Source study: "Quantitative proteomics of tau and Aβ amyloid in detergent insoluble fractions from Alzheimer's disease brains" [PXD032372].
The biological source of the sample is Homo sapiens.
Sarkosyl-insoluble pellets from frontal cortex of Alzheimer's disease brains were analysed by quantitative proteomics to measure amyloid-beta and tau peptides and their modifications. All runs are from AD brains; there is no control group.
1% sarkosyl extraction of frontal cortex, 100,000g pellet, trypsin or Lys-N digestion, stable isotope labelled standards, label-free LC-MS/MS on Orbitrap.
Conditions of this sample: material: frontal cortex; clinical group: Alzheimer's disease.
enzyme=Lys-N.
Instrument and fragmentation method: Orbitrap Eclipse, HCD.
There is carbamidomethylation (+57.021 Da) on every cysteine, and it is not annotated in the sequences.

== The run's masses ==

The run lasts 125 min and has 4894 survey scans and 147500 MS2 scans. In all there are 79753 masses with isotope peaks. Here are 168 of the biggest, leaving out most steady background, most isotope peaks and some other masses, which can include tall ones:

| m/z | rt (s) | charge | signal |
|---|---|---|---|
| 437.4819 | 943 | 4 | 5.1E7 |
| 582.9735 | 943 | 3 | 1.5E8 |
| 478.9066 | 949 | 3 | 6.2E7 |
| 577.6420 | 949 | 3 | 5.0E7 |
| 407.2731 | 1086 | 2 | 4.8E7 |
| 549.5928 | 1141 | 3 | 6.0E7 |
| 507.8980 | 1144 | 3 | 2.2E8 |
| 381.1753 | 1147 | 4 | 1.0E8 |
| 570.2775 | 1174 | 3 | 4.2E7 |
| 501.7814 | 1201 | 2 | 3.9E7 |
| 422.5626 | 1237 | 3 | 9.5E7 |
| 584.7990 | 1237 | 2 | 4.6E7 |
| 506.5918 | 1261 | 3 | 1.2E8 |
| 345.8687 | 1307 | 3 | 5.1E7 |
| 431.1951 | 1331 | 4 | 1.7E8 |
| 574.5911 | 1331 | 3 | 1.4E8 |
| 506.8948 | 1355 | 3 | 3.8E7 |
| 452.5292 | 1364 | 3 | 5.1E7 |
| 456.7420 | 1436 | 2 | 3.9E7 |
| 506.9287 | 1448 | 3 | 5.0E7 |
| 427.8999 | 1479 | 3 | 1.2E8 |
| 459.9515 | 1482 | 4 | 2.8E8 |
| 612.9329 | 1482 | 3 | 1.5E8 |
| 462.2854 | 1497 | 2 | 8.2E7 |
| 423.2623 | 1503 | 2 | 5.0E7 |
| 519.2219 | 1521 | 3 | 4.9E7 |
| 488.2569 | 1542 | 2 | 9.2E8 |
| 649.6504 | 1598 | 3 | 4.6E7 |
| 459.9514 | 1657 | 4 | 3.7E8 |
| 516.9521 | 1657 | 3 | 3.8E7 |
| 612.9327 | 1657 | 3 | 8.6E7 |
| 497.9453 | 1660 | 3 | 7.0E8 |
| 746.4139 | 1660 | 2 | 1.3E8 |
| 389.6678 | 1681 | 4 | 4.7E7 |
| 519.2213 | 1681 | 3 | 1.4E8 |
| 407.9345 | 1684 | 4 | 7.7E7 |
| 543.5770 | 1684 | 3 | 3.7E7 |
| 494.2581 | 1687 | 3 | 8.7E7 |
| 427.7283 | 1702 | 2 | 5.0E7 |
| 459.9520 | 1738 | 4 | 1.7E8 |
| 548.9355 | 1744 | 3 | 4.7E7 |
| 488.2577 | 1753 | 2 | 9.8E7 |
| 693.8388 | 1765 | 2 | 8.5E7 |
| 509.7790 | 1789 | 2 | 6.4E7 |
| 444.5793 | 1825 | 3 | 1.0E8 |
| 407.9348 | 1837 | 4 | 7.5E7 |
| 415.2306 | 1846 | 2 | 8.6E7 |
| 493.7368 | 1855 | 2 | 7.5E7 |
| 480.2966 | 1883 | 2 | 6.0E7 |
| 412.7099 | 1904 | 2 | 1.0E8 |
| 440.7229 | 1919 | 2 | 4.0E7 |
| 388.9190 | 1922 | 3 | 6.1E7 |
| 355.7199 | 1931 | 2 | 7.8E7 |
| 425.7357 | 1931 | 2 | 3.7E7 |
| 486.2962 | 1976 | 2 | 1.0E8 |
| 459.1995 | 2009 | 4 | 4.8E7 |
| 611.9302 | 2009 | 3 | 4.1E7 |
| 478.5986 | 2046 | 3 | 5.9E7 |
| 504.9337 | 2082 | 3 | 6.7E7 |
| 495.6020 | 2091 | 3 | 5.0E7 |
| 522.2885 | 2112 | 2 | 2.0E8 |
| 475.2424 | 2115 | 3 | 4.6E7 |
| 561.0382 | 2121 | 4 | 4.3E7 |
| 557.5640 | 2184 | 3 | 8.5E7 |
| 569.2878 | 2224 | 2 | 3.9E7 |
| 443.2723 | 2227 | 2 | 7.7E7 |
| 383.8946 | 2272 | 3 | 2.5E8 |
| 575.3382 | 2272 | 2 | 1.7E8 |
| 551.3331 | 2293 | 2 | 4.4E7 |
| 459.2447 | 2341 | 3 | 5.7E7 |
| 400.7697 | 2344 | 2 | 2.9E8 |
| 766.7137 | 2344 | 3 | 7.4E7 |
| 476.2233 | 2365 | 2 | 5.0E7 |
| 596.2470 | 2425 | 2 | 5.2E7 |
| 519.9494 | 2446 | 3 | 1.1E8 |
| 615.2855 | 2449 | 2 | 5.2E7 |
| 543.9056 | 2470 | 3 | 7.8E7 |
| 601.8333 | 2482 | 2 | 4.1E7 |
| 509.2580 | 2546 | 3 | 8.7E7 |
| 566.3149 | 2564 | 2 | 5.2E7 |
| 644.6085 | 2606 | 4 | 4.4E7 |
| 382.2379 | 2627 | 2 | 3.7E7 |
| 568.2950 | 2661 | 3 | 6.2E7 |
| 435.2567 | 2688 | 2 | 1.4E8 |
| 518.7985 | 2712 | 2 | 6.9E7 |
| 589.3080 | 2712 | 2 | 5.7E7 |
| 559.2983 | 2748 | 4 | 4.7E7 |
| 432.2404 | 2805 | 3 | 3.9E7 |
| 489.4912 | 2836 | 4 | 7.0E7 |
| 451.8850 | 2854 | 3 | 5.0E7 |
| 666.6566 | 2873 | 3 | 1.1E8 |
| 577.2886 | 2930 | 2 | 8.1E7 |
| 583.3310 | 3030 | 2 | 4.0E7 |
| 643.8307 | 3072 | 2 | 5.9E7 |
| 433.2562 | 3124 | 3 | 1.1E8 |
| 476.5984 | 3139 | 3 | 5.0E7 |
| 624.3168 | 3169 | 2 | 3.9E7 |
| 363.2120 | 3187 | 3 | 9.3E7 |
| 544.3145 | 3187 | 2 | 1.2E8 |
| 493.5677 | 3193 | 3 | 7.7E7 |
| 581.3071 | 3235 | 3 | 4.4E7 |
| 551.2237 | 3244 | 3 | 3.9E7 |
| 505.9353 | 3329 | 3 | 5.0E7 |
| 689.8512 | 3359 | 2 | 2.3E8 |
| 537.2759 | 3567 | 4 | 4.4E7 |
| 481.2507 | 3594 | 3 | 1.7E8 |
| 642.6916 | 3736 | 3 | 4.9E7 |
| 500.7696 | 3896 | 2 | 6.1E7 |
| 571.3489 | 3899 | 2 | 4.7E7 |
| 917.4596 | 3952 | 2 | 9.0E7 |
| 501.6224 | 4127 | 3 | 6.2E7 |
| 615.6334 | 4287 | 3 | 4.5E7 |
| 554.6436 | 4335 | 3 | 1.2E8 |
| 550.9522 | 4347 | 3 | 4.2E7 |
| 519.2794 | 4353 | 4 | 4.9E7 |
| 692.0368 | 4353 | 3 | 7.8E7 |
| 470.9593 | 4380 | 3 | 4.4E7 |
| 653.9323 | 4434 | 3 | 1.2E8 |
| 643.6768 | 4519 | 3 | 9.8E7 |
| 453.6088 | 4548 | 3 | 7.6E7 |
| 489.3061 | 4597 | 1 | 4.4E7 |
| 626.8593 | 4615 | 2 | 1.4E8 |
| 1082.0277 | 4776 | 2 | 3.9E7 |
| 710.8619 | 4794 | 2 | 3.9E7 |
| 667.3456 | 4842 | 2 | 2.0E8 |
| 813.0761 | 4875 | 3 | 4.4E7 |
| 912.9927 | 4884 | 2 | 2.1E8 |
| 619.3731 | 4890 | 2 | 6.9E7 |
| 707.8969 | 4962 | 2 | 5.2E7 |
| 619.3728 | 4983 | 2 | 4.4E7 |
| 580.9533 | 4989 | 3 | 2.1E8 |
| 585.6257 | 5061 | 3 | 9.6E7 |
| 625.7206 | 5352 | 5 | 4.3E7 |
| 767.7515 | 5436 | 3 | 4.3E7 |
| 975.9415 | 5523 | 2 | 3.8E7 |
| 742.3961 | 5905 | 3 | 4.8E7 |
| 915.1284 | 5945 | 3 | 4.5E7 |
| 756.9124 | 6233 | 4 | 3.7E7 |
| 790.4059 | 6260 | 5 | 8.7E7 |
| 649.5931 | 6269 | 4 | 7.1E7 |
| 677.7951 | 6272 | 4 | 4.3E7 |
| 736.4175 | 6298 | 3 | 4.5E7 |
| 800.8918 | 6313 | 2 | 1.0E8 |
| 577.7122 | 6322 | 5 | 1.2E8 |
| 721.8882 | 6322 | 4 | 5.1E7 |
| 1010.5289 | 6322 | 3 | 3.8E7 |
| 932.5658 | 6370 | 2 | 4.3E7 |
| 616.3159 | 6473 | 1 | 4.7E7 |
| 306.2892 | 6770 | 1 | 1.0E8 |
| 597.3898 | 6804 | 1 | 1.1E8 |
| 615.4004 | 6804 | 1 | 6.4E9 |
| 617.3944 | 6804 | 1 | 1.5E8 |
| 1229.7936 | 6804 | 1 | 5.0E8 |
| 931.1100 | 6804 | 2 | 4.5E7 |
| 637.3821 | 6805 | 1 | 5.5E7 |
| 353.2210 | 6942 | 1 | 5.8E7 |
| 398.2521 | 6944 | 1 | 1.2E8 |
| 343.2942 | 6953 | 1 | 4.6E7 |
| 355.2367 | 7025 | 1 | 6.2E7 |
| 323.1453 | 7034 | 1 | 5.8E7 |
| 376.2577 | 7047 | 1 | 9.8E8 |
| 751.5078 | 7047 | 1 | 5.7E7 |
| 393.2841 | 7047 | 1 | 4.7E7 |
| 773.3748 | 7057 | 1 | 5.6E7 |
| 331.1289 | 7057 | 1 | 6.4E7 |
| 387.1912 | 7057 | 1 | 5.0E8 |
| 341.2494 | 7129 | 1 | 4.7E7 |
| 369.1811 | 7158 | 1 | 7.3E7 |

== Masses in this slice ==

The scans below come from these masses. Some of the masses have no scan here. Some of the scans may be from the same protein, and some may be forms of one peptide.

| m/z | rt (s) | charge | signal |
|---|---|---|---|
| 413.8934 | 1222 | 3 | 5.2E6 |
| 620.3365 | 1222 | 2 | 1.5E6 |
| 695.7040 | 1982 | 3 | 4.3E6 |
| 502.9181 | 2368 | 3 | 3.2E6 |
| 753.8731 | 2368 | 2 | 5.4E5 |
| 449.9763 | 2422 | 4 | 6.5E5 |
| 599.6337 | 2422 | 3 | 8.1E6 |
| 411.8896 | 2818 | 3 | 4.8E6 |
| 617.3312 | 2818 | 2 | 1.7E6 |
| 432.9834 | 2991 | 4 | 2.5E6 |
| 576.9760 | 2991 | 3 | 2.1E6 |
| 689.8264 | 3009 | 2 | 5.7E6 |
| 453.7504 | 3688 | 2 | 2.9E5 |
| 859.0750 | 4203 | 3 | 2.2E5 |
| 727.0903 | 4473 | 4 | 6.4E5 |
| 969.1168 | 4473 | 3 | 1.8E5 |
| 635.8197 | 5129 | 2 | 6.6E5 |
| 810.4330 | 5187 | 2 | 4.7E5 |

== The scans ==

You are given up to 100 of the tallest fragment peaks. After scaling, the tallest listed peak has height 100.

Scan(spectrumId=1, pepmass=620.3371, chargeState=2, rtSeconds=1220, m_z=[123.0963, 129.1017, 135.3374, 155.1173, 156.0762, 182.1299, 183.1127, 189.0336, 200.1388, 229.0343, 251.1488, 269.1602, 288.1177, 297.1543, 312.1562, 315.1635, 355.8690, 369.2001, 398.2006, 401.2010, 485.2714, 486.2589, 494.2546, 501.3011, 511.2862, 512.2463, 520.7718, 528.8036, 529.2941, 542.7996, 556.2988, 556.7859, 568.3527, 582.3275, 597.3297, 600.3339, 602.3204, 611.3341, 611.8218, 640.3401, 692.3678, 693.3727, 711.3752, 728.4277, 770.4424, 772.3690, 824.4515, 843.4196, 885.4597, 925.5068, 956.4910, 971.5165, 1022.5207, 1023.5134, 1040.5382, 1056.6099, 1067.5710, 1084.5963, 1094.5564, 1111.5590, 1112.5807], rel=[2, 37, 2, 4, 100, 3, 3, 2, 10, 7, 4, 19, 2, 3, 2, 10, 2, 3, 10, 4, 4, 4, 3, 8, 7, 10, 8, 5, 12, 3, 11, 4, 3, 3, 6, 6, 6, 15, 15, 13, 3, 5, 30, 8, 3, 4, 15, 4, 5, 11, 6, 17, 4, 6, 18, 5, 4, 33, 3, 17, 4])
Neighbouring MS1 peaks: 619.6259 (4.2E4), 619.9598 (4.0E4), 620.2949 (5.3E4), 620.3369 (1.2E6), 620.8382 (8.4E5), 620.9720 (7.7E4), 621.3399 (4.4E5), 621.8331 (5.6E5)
Explained peaks: 156.08 -> y1+; 269.16 -> y2+; 398.20 -> y3+; 512.25 -> y4+; 640.34 -> y5+; 711.38 -> y6+; 824.45 -> y7+; 925.51 -> y8+; 1040.54 -> y9+; 520.77 -> y9++; 1111.56 -> y10+; 200.14 -> b2+; 315.16 -> b3+; 529.29 -> b5+; 600.33 -> b6+; 728.43 -> b7+; 971.52 -> b9+; 486.26 -> b9++; 1084.60 -> b10+; 542.80 -> b10++; 251.15 -> y2-H2O+; 312.16 -> y5-NH3++; 693.37 -> y6-H2O+; 1022.52 -> y9-H2O+; 1023.51 -> y9-NH3+; 1094.56 -> y10-NH3+; 182.13 -> b2-H2O+; 183.11 -> b2-NH3+; 297.15 -> b3-H2O+; 511.29 -> b5-H2O+; 582.33 -> b6-H2O+; 1067.57 -> b10-NH3+; 501.30 -> a5+; 611.33 -> prec-H2O++; 611.82 -> prec-NH3++; 288.12 -> internal-ADT; 401.20 -> internal-ADTI; 485.27 -> internal-KNEL
Likeliest peptide: KADTIAKNELH
Confidence: 99%
Close rivals: none found
Protein: Septin-11 (SEPTIN11, Q9NVA2)

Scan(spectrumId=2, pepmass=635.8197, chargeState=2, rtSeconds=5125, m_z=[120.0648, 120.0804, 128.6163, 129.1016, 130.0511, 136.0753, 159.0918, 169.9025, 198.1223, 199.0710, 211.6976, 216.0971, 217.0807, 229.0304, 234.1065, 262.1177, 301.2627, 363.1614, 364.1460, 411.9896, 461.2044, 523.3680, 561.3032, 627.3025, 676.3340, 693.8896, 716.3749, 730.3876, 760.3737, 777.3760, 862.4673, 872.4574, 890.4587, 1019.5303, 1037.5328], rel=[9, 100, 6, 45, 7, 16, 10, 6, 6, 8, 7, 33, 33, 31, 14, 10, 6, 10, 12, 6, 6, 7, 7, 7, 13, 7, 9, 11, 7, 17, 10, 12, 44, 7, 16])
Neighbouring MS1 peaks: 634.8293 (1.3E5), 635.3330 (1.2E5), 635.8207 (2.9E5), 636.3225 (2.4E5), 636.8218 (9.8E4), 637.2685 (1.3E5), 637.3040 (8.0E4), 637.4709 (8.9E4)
Explained peaks: 120.06 -> y1+; 234.11 -> y2+; 561.30 -> b5+; 676.33 -> b6+; 777.38 -> b7+; 890.46 -> b8+; 1037.53 -> b9+; 216.10 -> y2-H2O+; 217.08 -> y2-NH3+; 363.16 -> y3-H2O+; 364.15 -> y3-NH3+; 198.12 -> b2-H2O+; 872.46 -> b8-H2O+; 862.47 -> a8+; 627.30 -> prec-NH3++; 262.12 -> internal-FN; 461.20 -> internal-TLMD; 120.08 -> Imm-F
Likeliest peptide: KSTLMDTLFNT
Confidence: 99%
Close rivals: none found
Protein: Septin-11 (SEPTIN11, Q9NVA2) (or a close relative)

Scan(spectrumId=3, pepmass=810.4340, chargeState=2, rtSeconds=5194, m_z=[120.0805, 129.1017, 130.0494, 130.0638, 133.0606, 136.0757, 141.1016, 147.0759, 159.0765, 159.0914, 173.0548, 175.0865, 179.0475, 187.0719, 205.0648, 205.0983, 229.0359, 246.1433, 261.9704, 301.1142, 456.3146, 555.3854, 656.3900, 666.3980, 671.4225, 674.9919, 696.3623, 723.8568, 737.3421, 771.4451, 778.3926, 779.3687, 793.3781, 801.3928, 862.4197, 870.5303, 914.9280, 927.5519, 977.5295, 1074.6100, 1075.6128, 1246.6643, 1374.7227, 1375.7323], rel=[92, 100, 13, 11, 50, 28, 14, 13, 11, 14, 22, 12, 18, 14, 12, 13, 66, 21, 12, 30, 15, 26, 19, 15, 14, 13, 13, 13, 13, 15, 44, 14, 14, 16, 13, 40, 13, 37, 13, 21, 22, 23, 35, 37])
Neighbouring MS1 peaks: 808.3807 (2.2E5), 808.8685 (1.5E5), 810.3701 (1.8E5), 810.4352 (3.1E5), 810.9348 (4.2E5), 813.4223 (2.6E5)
Explained peaks: 133.06 -> y1+; 246.14 -> y2+; 456.31 -> b4+; 555.39 -> b5+; 870.53 -> b8+; 927.55 -> b9+; 1074.61 -> b10+; 1246.66 -> b12+; 1374.72 -> b13+; 301.11 -> internal-GDQ; 120.08 -> Imm-F; 1075.61 -> b10+ iso1; 1375.73 -> b13+ iso1
Likeliest peptide: KLTIVDTVGFGDQIN
Confidence: 99%
Close rivals: none found
Protein: Septin-11 (SEPTIN11, Q9NVA2)

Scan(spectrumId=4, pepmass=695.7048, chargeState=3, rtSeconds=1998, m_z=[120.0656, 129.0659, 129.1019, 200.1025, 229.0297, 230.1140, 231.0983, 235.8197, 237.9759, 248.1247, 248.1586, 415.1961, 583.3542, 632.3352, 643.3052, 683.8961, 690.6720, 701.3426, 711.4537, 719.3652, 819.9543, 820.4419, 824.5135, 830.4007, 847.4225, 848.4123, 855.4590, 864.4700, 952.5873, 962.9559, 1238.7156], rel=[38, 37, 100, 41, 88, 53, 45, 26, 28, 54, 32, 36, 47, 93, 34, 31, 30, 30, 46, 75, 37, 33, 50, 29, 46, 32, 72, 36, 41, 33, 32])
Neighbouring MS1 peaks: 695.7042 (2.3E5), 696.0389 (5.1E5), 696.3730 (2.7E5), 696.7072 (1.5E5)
Explained peaks: 120.07 -> y1+; 248.12 -> y2+; 129.10 -> b2++; 711.45 -> b7+; 952.59 -> b9+; 1238.72 -> b12+; 683.90 -> b13++; 819.95 -> b16++; 855.46 -> b17++; 230.11 -> y2-H2O+; 231.10 -> y2-NH3+; 415.20 -> internal-QSQA
Likeliest peptide: KKAAAQLLQSQAQQSGAQQT
Confidence: 90%
Close rivals: none found
Protein: Septin-11 (SEPTIN11, Q9NVA2)

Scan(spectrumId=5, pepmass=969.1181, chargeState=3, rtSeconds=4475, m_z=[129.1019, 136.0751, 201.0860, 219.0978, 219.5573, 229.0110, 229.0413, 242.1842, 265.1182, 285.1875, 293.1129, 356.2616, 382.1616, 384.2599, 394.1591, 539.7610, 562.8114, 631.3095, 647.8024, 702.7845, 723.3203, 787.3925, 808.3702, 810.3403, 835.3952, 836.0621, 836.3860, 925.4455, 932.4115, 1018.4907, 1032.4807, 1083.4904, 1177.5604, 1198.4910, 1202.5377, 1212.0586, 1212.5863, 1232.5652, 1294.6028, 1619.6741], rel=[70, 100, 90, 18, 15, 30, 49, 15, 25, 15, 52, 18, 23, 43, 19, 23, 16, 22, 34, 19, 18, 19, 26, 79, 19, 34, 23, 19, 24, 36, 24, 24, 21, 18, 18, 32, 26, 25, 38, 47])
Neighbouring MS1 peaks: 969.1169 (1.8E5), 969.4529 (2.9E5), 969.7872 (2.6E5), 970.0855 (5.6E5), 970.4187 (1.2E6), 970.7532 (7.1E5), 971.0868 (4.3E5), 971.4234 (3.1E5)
Explained peaks: 219.10 -> y2+; 382.16 -> y3+; 242.18 -> b2+; 631.31 -> b5+; 835.40 -> b7+; 539.76 -> b9++; 1294.60 -> b11+; 647.80 -> b11++; 1212.06 -> b21++; 201.09 -> y2-H2O+; 394.16 -> internal-ETY; 136.08 -> Imm-Y
Likeliest peptide: KLEEMGFKDTDPDSKPFSLQETYEA
Confidence: 90%
Close rivals: none found
Protein: Septin-11 (SEPTIN11, Q9NVA2) (or a close relative)

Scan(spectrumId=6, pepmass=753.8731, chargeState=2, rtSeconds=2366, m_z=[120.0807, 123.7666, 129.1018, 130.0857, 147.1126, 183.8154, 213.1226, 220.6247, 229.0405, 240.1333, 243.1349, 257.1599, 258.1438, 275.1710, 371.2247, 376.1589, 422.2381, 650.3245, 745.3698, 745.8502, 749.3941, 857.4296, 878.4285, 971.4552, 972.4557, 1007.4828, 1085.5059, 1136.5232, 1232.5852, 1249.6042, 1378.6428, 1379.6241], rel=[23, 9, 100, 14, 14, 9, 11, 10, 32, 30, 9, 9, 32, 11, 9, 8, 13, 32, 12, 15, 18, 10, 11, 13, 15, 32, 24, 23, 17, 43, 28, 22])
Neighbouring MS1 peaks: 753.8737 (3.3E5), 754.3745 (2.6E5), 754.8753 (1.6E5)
Explained peaks: 147.11 -> y1+; 275.17 -> y2+; 422.24 -> y3+; 650.32 -> y5+; 749.39 -> y6+; 878.43 -> y7+; 1007.48 -> y8+; 1136.52 -> y9+; 1249.60 -> y10+; 1378.64 -> y11+; 258.14 -> b2+; 371.22 -> b3+; 857.43 -> b7+; 971.46 -> b8+; 1085.51 -> b9+; 1232.59 -> b10+; 129.10 -> y1-H2O+; 130.09 -> y1-NH3+; 257.16 -> y2-H2O+; 240.13 -> b2-H2O+; 745.37 -> prec-NH3++; 243.13 -> internal-EL; 376.16 -> internal-NNF; 120.08 -> Imm-F; 972.46 -> b8+ iso1
Likeliest peptide: KELEEEVNNFQK
Confidence: 99%
Close rivals: none found
Protein: Septin-11 (SEPTIN11, Q9NVA2)

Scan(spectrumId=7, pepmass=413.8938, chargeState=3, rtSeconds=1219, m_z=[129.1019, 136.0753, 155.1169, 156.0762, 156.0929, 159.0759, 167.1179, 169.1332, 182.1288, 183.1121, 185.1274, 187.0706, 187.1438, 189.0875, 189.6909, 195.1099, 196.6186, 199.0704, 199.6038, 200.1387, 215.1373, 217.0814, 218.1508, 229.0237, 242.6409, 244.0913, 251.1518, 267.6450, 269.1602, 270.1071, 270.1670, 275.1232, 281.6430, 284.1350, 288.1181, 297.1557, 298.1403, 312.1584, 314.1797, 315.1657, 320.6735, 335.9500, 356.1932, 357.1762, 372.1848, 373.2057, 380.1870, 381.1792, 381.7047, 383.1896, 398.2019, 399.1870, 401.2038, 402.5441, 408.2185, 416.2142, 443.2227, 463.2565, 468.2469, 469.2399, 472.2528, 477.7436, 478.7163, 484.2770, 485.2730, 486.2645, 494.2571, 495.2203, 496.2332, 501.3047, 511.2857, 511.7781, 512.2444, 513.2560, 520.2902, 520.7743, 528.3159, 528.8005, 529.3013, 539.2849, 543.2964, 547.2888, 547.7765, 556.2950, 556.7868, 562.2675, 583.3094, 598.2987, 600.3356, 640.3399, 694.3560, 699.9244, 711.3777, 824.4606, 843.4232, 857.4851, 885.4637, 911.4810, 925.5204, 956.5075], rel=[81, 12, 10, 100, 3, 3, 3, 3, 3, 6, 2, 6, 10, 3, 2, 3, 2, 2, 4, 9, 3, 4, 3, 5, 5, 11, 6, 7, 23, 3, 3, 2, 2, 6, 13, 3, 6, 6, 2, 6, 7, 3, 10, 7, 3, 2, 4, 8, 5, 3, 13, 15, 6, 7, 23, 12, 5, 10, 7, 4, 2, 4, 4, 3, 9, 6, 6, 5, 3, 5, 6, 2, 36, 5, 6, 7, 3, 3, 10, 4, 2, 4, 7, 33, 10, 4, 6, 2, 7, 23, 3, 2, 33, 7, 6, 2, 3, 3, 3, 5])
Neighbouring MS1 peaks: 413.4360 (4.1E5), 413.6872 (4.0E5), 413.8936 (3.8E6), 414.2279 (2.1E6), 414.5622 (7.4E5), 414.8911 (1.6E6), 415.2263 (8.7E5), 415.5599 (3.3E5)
Same neutral mass as scan 1, at another charge and at about the same time. Recurring here: that scan's y2+, y3+, y4+, y5+, y6+, y7+, y8+ and y9++.
Explained peaks: 156.08 -> y1+; 269.16 -> y2+; 398.20 -> y3+; 199.60 -> y3++; 512.24 -> y4+; 640.34 -> y5+; 320.67 -> y5++; 711.38 -> y6+; 356.19 -> y6++; 824.46 -> y7+; 925.52 -> y8+; 463.26 -> y8++; 520.77 -> y9++; 556.30 -> y10++; 200.14 -> b2+; 315.17 -> b3+; 416.21 -> b4+; 529.30 -> b5+; 600.34 -> b6+; 486.26 -> b9++; 251.15 -> y2-H2O+; 380.19 -> y3-H2O+; 495.22 -> y4-NH3+; 312.16 -> y5-NH3++; 694.36 -> y6-NH3+; 547.29 -> y10-H2O++; 547.78 -> y10-NH3++; 182.13 -> b2-H2O+; 183.11 -> b2-NH3+; 297.16 -> b3-H2O+; 298.14 -> b3-NH3+; 399.19 -> b4-NH3+; 511.29 -> b5-H2O+; 583.31 -> b6-NH3+; 477.74 -> b9-NH3++; 501.30 -> a5+; 408.22 -> prec-NH3+++; 159.08 -> internal-AD-CO; 185.13 -> internal-IA; 187.07 -> internal-AD; 187.14 -> internal-TI-CO; 189.09 -> internal-DT-CO; 199.07 -> internal-DT-H2O; 215.14 -> internal-TI; 217.08 -> internal-DT; 244.09 -> internal-NE; 270.11 -> internal-ADT-H2O; 288.12 -> internal-ADT; 314.18 -> internal-AKN; 357.18 -> internal-NEL; 372.18 -> internal-KNE; 401.20 -> internal-ADTI; 443.22 -> internal-AKNE; 485.27 -> internal-KNEL
Likeliest peptide: KADTIAKNELH
Confidence: 99%
Close rivals: none found
Protein: Septin-11 (SEPTIN11, Q9NVA2)

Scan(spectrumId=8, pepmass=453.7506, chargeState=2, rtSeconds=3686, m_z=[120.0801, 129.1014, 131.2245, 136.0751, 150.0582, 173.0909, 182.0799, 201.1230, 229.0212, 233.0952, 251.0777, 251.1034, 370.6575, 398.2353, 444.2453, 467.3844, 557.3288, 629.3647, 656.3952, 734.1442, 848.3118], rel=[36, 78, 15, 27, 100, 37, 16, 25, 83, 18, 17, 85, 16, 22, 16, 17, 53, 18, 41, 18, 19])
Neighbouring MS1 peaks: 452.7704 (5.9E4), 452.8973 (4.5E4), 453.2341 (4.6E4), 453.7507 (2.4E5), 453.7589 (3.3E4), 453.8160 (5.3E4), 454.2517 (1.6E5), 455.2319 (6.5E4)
Explained peaks: 150.06 -> y1+; 251.10 -> y2+; 444.25 -> b4+; 557.33 -> b5+; 656.40 -> b6+; 233.10 -> y2-H2O+; 201.12 -> internal-SL
Likeliest peptide: KSLDLVTM
Confidence: 99%
Close rivals: none found
Protein: Septin-11 (SEPTIN11, Q9NVA2) (or a close relative)

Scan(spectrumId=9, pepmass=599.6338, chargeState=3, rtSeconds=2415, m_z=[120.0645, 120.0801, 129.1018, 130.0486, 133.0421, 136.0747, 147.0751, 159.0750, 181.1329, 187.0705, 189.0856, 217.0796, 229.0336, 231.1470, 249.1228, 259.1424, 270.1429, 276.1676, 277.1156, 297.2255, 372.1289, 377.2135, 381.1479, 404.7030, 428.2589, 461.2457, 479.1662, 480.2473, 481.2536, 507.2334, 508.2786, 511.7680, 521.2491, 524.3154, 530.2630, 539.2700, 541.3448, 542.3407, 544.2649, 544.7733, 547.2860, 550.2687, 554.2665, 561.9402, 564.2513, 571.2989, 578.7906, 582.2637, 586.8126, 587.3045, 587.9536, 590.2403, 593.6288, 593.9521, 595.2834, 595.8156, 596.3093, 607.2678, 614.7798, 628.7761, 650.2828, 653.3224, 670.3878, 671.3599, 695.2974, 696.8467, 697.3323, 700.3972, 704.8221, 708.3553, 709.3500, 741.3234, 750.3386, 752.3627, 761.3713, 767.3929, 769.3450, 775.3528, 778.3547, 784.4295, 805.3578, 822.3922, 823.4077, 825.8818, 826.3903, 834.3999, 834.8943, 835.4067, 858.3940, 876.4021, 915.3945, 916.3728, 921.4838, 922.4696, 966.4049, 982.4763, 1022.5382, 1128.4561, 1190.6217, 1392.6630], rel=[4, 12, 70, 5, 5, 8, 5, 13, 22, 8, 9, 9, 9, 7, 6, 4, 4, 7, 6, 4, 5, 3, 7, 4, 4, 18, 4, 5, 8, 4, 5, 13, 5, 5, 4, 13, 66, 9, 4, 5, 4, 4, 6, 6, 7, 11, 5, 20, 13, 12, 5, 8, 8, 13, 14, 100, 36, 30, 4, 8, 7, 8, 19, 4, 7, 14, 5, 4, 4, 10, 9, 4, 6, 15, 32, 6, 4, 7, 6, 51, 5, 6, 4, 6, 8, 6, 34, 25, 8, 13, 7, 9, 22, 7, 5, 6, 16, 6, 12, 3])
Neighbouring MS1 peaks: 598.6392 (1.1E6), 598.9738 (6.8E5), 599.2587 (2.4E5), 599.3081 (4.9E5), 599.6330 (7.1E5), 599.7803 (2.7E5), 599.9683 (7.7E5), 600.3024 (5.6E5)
Explained peaks: 541.34 -> y5+; 670.39 -> y6+; 784.43 -> y7+; 921.48 -> y8+; 461.25 -> y8++; 1022.54 -> y9+; 511.77 -> y9++; 547.29 -> y10++; 1190.62 -> y11+; 595.82 -> y11++; 653.32 -> y12++; 1392.66 -> y13+; 696.85 -> y13++; 761.37 -> y14++; 834.89 -> y15++; 276.17 -> b2+; 607.27 -> b5+; 775.35 -> b7+; 876.40 -> b8+; 507.23 -> b9++; 564.25 -> b10++; 628.78 -> b11++; 524.32 -> y5-NH3+; 767.39 -> y7-NH3+; 586.81 -> y11-H2O++; 587.30 -> y11-NH3++; 752.36 -> y14-H2O++; 825.88 -> y15-H2O++; 826.39 -> y15-NH3++; 259.14 -> b2-NH3+; 590.24 -> b5-NH3+; 858.39 -> b8-H2O+; 377.21 -> a3+; 593.63 -> prec-H2O+++; 593.95 -> prec-NH3+++; 189.09 -> internal-ES-CO; 217.08 -> internal-ES; 249.12 -> internal-FE-CO; 270.14 -> internal-PAT; 277.12 -> internal-FE; 381.15 -> internal-HNE; 650.28 -> internal-PATHNE; 120.08 -> Imm-F
Likeliest peptide: KFESDPATHNEPGVRL
Confidence: 99%
Close rivals: none found
Protein: Septin-11 (SEPTIN11, Q9NVA2)

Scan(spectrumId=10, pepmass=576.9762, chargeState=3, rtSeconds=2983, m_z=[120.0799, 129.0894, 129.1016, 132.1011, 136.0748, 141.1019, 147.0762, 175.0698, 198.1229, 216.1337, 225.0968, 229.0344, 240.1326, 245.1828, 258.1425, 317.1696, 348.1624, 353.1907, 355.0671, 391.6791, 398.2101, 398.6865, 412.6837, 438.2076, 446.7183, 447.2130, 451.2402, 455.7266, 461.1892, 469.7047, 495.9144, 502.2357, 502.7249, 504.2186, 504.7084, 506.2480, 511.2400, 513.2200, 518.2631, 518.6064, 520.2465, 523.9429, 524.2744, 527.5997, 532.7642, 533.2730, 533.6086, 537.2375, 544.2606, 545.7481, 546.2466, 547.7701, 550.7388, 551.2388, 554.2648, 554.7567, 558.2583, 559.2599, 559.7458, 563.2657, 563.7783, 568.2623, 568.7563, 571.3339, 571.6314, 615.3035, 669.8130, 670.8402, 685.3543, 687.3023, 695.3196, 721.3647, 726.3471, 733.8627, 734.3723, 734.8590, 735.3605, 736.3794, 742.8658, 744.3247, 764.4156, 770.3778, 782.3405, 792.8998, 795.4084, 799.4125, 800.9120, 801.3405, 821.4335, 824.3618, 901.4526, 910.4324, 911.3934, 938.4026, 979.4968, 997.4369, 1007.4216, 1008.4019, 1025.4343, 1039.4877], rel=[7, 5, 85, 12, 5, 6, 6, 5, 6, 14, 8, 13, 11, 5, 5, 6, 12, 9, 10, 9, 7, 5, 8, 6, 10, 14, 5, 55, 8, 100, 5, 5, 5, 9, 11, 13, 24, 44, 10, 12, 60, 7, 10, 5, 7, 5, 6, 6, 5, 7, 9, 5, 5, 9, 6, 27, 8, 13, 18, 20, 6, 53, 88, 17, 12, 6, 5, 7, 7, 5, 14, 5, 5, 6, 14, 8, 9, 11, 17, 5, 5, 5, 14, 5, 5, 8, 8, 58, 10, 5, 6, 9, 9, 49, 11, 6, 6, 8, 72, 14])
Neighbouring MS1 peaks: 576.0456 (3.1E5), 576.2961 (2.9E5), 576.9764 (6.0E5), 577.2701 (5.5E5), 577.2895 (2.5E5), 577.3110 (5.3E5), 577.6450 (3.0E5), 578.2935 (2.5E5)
Explained peaks: 132.10 -> y1+; 245.18 -> y2+; 764.42 -> y6+; 451.24 -> y7++; 736.38 -> y12++; 800.91 -> y13++; 258.14 -> b2+; 547.77 -> b9++; 685.35 -> b11++; 742.87 -> b12++; 799.41 -> b13++; 563.78 -> y9-NH3++; 240.13 -> b2-H2O+; 733.86 -> b12-H2O++; 120.08 -> Imm-F
Likeliest peptide: KEAEKELHEKFDLL
Confidence: 90%
Close rivals: none found
Protein: Septin-11 (SEPTIN11, Q9NVA2)

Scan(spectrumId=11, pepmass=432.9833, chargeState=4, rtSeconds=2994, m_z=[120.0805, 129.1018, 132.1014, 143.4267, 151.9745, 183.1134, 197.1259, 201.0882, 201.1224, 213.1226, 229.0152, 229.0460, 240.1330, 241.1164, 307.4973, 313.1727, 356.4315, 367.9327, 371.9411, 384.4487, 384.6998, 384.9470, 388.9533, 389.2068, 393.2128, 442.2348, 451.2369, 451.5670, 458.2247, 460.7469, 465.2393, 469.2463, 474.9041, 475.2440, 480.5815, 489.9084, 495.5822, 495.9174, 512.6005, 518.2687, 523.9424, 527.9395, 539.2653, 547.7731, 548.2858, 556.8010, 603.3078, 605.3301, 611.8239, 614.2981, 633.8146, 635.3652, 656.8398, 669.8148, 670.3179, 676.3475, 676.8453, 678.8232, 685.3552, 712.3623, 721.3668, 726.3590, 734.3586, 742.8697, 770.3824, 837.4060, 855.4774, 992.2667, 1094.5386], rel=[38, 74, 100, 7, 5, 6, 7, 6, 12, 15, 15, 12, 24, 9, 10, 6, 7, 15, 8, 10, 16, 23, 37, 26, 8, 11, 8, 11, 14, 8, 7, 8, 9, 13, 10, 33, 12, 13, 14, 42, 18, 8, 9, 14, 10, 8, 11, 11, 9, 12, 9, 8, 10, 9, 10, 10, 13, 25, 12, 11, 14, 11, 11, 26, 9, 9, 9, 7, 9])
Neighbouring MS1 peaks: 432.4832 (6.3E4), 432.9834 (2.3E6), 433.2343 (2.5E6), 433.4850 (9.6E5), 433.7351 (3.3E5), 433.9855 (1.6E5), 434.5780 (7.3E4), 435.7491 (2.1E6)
The same neutral mass as scan 10, in a different charge state and at about the same time. Shared peaks include scan 10's b9++, b11++, b12++, y1+ and y7++.
Explained peaks: 132.10 -> y1+; 635.37 -> y5+; 451.24 -> y7++; 458.22 -> b4+; 1094.54 -> b9+; 547.77 -> b9++; 611.82 -> b10++; 685.36 -> b11++; 742.87 -> b12++; 495.58 -> b12+++; 442.23 -> y7-H2O++; 240.13 -> b2-H2O+; 241.12 -> b2-NH3+; 539.27 -> b9-NH3++; 603.31 -> b10-NH3++; 676.35 -> b11-H2O++; 676.85 -> b11-NH3++; 734.36 -> b12-NH3++; 120.08 -> Imm-F; 495.92 -> b12+++ iso1
Likeliest peptide: KEAEKELHEKFDLL
Confidence: 99%
Close rivals: none found
Protein: Septin-11 (SEPTIN11, Q9NVA2)

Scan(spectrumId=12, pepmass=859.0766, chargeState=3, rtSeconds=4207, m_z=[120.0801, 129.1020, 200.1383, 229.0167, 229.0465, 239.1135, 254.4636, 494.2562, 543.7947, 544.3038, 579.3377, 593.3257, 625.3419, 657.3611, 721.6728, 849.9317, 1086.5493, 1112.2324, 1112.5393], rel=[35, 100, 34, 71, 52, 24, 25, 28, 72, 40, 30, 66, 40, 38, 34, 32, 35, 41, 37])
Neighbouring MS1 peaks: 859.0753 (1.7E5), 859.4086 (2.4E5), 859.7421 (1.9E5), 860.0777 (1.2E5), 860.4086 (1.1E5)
Explained peaks: 200.14 -> b2+; 494.26 -> b8++; 543.79 -> b9++; 593.33 -> b10++; 657.36 -> b11++; 120.08 -> Imm-F
Likeliest peptide: KARQYPWGVVQVENENHCDFV
Confidence: 90%
Close rivals: none found
Protein: Septin-11 (SEPTIN11, Q9NVA2) (or a close relative)

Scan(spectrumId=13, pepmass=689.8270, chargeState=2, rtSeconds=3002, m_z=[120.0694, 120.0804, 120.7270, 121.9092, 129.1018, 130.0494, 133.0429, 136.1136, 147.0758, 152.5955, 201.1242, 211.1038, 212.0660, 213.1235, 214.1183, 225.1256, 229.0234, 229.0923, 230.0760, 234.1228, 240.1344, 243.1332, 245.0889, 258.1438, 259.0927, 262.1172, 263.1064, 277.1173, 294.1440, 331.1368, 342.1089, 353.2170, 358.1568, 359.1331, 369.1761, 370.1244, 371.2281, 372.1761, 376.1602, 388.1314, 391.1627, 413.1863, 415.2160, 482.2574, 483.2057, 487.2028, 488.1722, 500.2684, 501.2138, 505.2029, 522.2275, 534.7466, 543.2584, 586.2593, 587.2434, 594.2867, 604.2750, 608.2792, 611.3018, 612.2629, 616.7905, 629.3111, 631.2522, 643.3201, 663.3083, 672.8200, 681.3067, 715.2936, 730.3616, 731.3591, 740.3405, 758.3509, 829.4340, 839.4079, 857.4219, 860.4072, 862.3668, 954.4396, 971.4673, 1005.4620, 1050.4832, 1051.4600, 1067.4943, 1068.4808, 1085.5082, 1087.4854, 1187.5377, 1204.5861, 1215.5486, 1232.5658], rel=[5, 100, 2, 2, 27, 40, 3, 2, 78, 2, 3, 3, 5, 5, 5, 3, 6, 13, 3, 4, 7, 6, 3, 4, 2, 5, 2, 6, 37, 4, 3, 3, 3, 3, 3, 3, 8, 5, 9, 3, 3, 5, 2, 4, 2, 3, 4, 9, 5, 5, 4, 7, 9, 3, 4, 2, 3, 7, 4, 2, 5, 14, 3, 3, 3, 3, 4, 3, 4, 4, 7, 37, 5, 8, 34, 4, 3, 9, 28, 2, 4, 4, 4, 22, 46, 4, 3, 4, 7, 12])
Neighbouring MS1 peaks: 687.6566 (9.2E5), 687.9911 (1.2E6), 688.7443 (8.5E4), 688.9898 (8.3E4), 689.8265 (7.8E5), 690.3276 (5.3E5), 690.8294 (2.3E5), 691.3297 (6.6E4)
Against scan 6, this peptide measures about 128.09 Da lighter. The peaks in common include that scan's b2+, b3+, b7+, b8+, b9+ and b10+. Moved by the same mass: that scan's y2+ to 147.08 (y1+ here), y3+ to 294.14 (y2+ here), y5+ to 522.23 (y4+ here).
Explained peaks: 147.08 -> y1+; 294.14 -> y2+; 522.23 -> y4+; 258.14 -> b2+; 371.23 -> b3+; 500.27 -> b4+; 629.31 -> b5+; 758.35 -> b6+; 857.42 -> b7+; 971.47 -> b8+; 1085.51 -> b9+; 543.26 -> b9++; 1232.57 -> b10+; 616.79 -> b10++; 130.05 -> y1-NH3+; 277.12 -> y2-NH3+; 391.16 -> y3-NH3+; 505.20 -> y4-NH3+; 604.28 -> y5-NH3+; 240.13 -> b2-H2O+; 353.22 -> b3-H2O+; 482.26 -> b4-H2O+; 611.30 -> b5-H2O+; 740.34 -> b6-H2O+; 839.41 -> b7-H2O+; 954.44 -> b8-NH3+; 1067.49 -> b9-H2O+; 1068.48 -> b9-NH3+; 534.75 -> b9-NH3++; 1215.55 -> b10-NH3+; 608.28 -> b10-NH3++; 730.36 -> a6+; 1204.59 -> a10+; 681.31 -> prec-NH3++; 214.12 -> internal-VN; 229.09 -> internal-NN; 234.12 -> internal-NF-CO; 243.13 -> internal-EL; 259.09 -> internal-EE; 262.12 -> internal-NF; 358.16 -> internal-EEV; 370.12 -> internal-EEE-H2O; 372.18 -> internal-ELE; 376.16 -> internal-NNF; 388.13 -> internal-EEE; 487.20 -> internal-EEEV; 501.21 -> internal-ELEE; 120.08 -> Imm-F
Likeliest peptide: KELEEEVNNFQ
Confidence: 99%
Close rivals: none found
Protein: Septin-11 (SEPTIN11, Q9NVA2)

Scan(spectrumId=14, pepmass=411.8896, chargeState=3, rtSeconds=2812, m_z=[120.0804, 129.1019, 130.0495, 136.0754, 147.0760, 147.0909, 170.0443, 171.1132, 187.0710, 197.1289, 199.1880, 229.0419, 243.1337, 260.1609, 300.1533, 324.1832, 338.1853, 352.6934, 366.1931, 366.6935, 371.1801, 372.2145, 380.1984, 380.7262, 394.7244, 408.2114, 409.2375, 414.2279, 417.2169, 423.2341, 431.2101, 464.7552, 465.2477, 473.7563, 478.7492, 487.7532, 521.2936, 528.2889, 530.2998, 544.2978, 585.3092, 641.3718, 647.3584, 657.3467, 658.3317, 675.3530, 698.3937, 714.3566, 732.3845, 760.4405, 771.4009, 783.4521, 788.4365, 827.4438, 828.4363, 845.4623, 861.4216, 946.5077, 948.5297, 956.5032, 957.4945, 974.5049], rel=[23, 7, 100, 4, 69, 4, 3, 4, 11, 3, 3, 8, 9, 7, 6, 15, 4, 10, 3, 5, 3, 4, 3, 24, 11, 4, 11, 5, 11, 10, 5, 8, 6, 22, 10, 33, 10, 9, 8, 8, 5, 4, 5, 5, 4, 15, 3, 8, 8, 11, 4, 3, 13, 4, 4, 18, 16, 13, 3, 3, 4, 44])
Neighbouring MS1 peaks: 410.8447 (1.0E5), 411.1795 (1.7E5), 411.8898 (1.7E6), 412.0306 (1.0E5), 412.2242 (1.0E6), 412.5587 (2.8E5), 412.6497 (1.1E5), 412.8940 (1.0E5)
Explained peaks: 147.08 -> y1+; 260.16 -> y2+; 528.29 -> b4+; 675.35 -> b5+; 338.19 -> b5++; 788.44 -> b6+; 394.72 -> b6++; 845.46 -> b7+; 423.23 -> b7++; 974.50 -> b8+; 487.75 -> b8++; 544.30 -> b9++; 130.05 -> y1-NH3+; 243.13 -> y2-NH3+; 657.35 -> b5-H2O+; 658.33 -> b5-NH3+; 827.44 -> b7-H2O+; 828.44 -> b7-NH3+; 414.23 -> b7-H2O++; 956.50 -> b8-H2O+; 478.75 -> b8-H2O++; 647.36 -> a5+; 760.44 -> a6+; 946.51 -> a8+; 171.11 -> internal-LG; 187.07 -> internal-GE; 300.15 -> internal-LGE; 120.08 -> Imm-F
Likeliest peptide: KRNEFLGELQ
Confidence: 95%
Close rivals: none found
Protein: Septin-11 (SEPTIN11, Q9NVA2) (or a close relative)

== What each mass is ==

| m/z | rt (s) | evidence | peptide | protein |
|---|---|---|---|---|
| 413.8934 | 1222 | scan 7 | KADTIAKNELH | SEPTIN11 |
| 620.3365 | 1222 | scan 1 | KADTIAKNELH | SEPTIN11 |
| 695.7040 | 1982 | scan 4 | KKAAAQLLQSQAQQSGAQQT | SEPTIN11 |
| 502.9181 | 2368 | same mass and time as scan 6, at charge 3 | KELEEEVNNFQK | SEPTIN11 |
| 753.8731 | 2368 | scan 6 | KELEEEVNNFQK | SEPTIN11 |
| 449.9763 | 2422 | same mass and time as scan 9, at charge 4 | KFESDPATHNEPGVRL | SEPTIN11 |
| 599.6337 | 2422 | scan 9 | KFESDPATHNEPGVRL | SEPTIN11 |
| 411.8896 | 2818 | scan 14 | KRNEFLGELQ | SEPTIN11 (or a close relative) |
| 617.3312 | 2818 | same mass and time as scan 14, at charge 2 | KRNEFLGELQ | SEPTIN11 (or a close relative) |
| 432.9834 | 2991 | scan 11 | KEAEKELHEKFDLL | SEPTIN11 |
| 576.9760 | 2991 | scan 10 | KEAEKELHEKFDLL | SEPTIN11 |
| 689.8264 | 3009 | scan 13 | KELEEEVNNFQ | SEPTIN11 |
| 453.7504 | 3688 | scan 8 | KSLDLVTM | SEPTIN11 (or a close relative) |
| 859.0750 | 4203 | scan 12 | KARQYPWGVVQVENENHCDFV | SEPTIN11 (or a close relative) |
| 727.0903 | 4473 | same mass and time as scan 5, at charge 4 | KLEEMGFKDTDPDSKPFSLQETYEA | SEPTIN11 (or a close relative) |
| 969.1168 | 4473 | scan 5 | KLEEMGFKDTDPDSKPFSLQETYEA | SEPTIN11 (or a close relative) |
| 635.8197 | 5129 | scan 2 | KSTLMDTLFNT | SEPTIN11 (or a close relative) |
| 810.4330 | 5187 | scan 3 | KLTIVDTVGFGDQIN | SEPTIN11 |

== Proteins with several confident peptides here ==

- Scans 1, 2, 3, 4, 5, 6, 7, 8, 9, 10, 11, 12, 13 and 14: 12 peptides of Septin-11 (SEPTIN11, Q9NVA2). These scans cover residues 54-80, 95-109, 162-169, 184-194, 251-271, 301-335, 357-370 and 386-417 of its 429 residues. 5 of the peptides could also come from a close relative.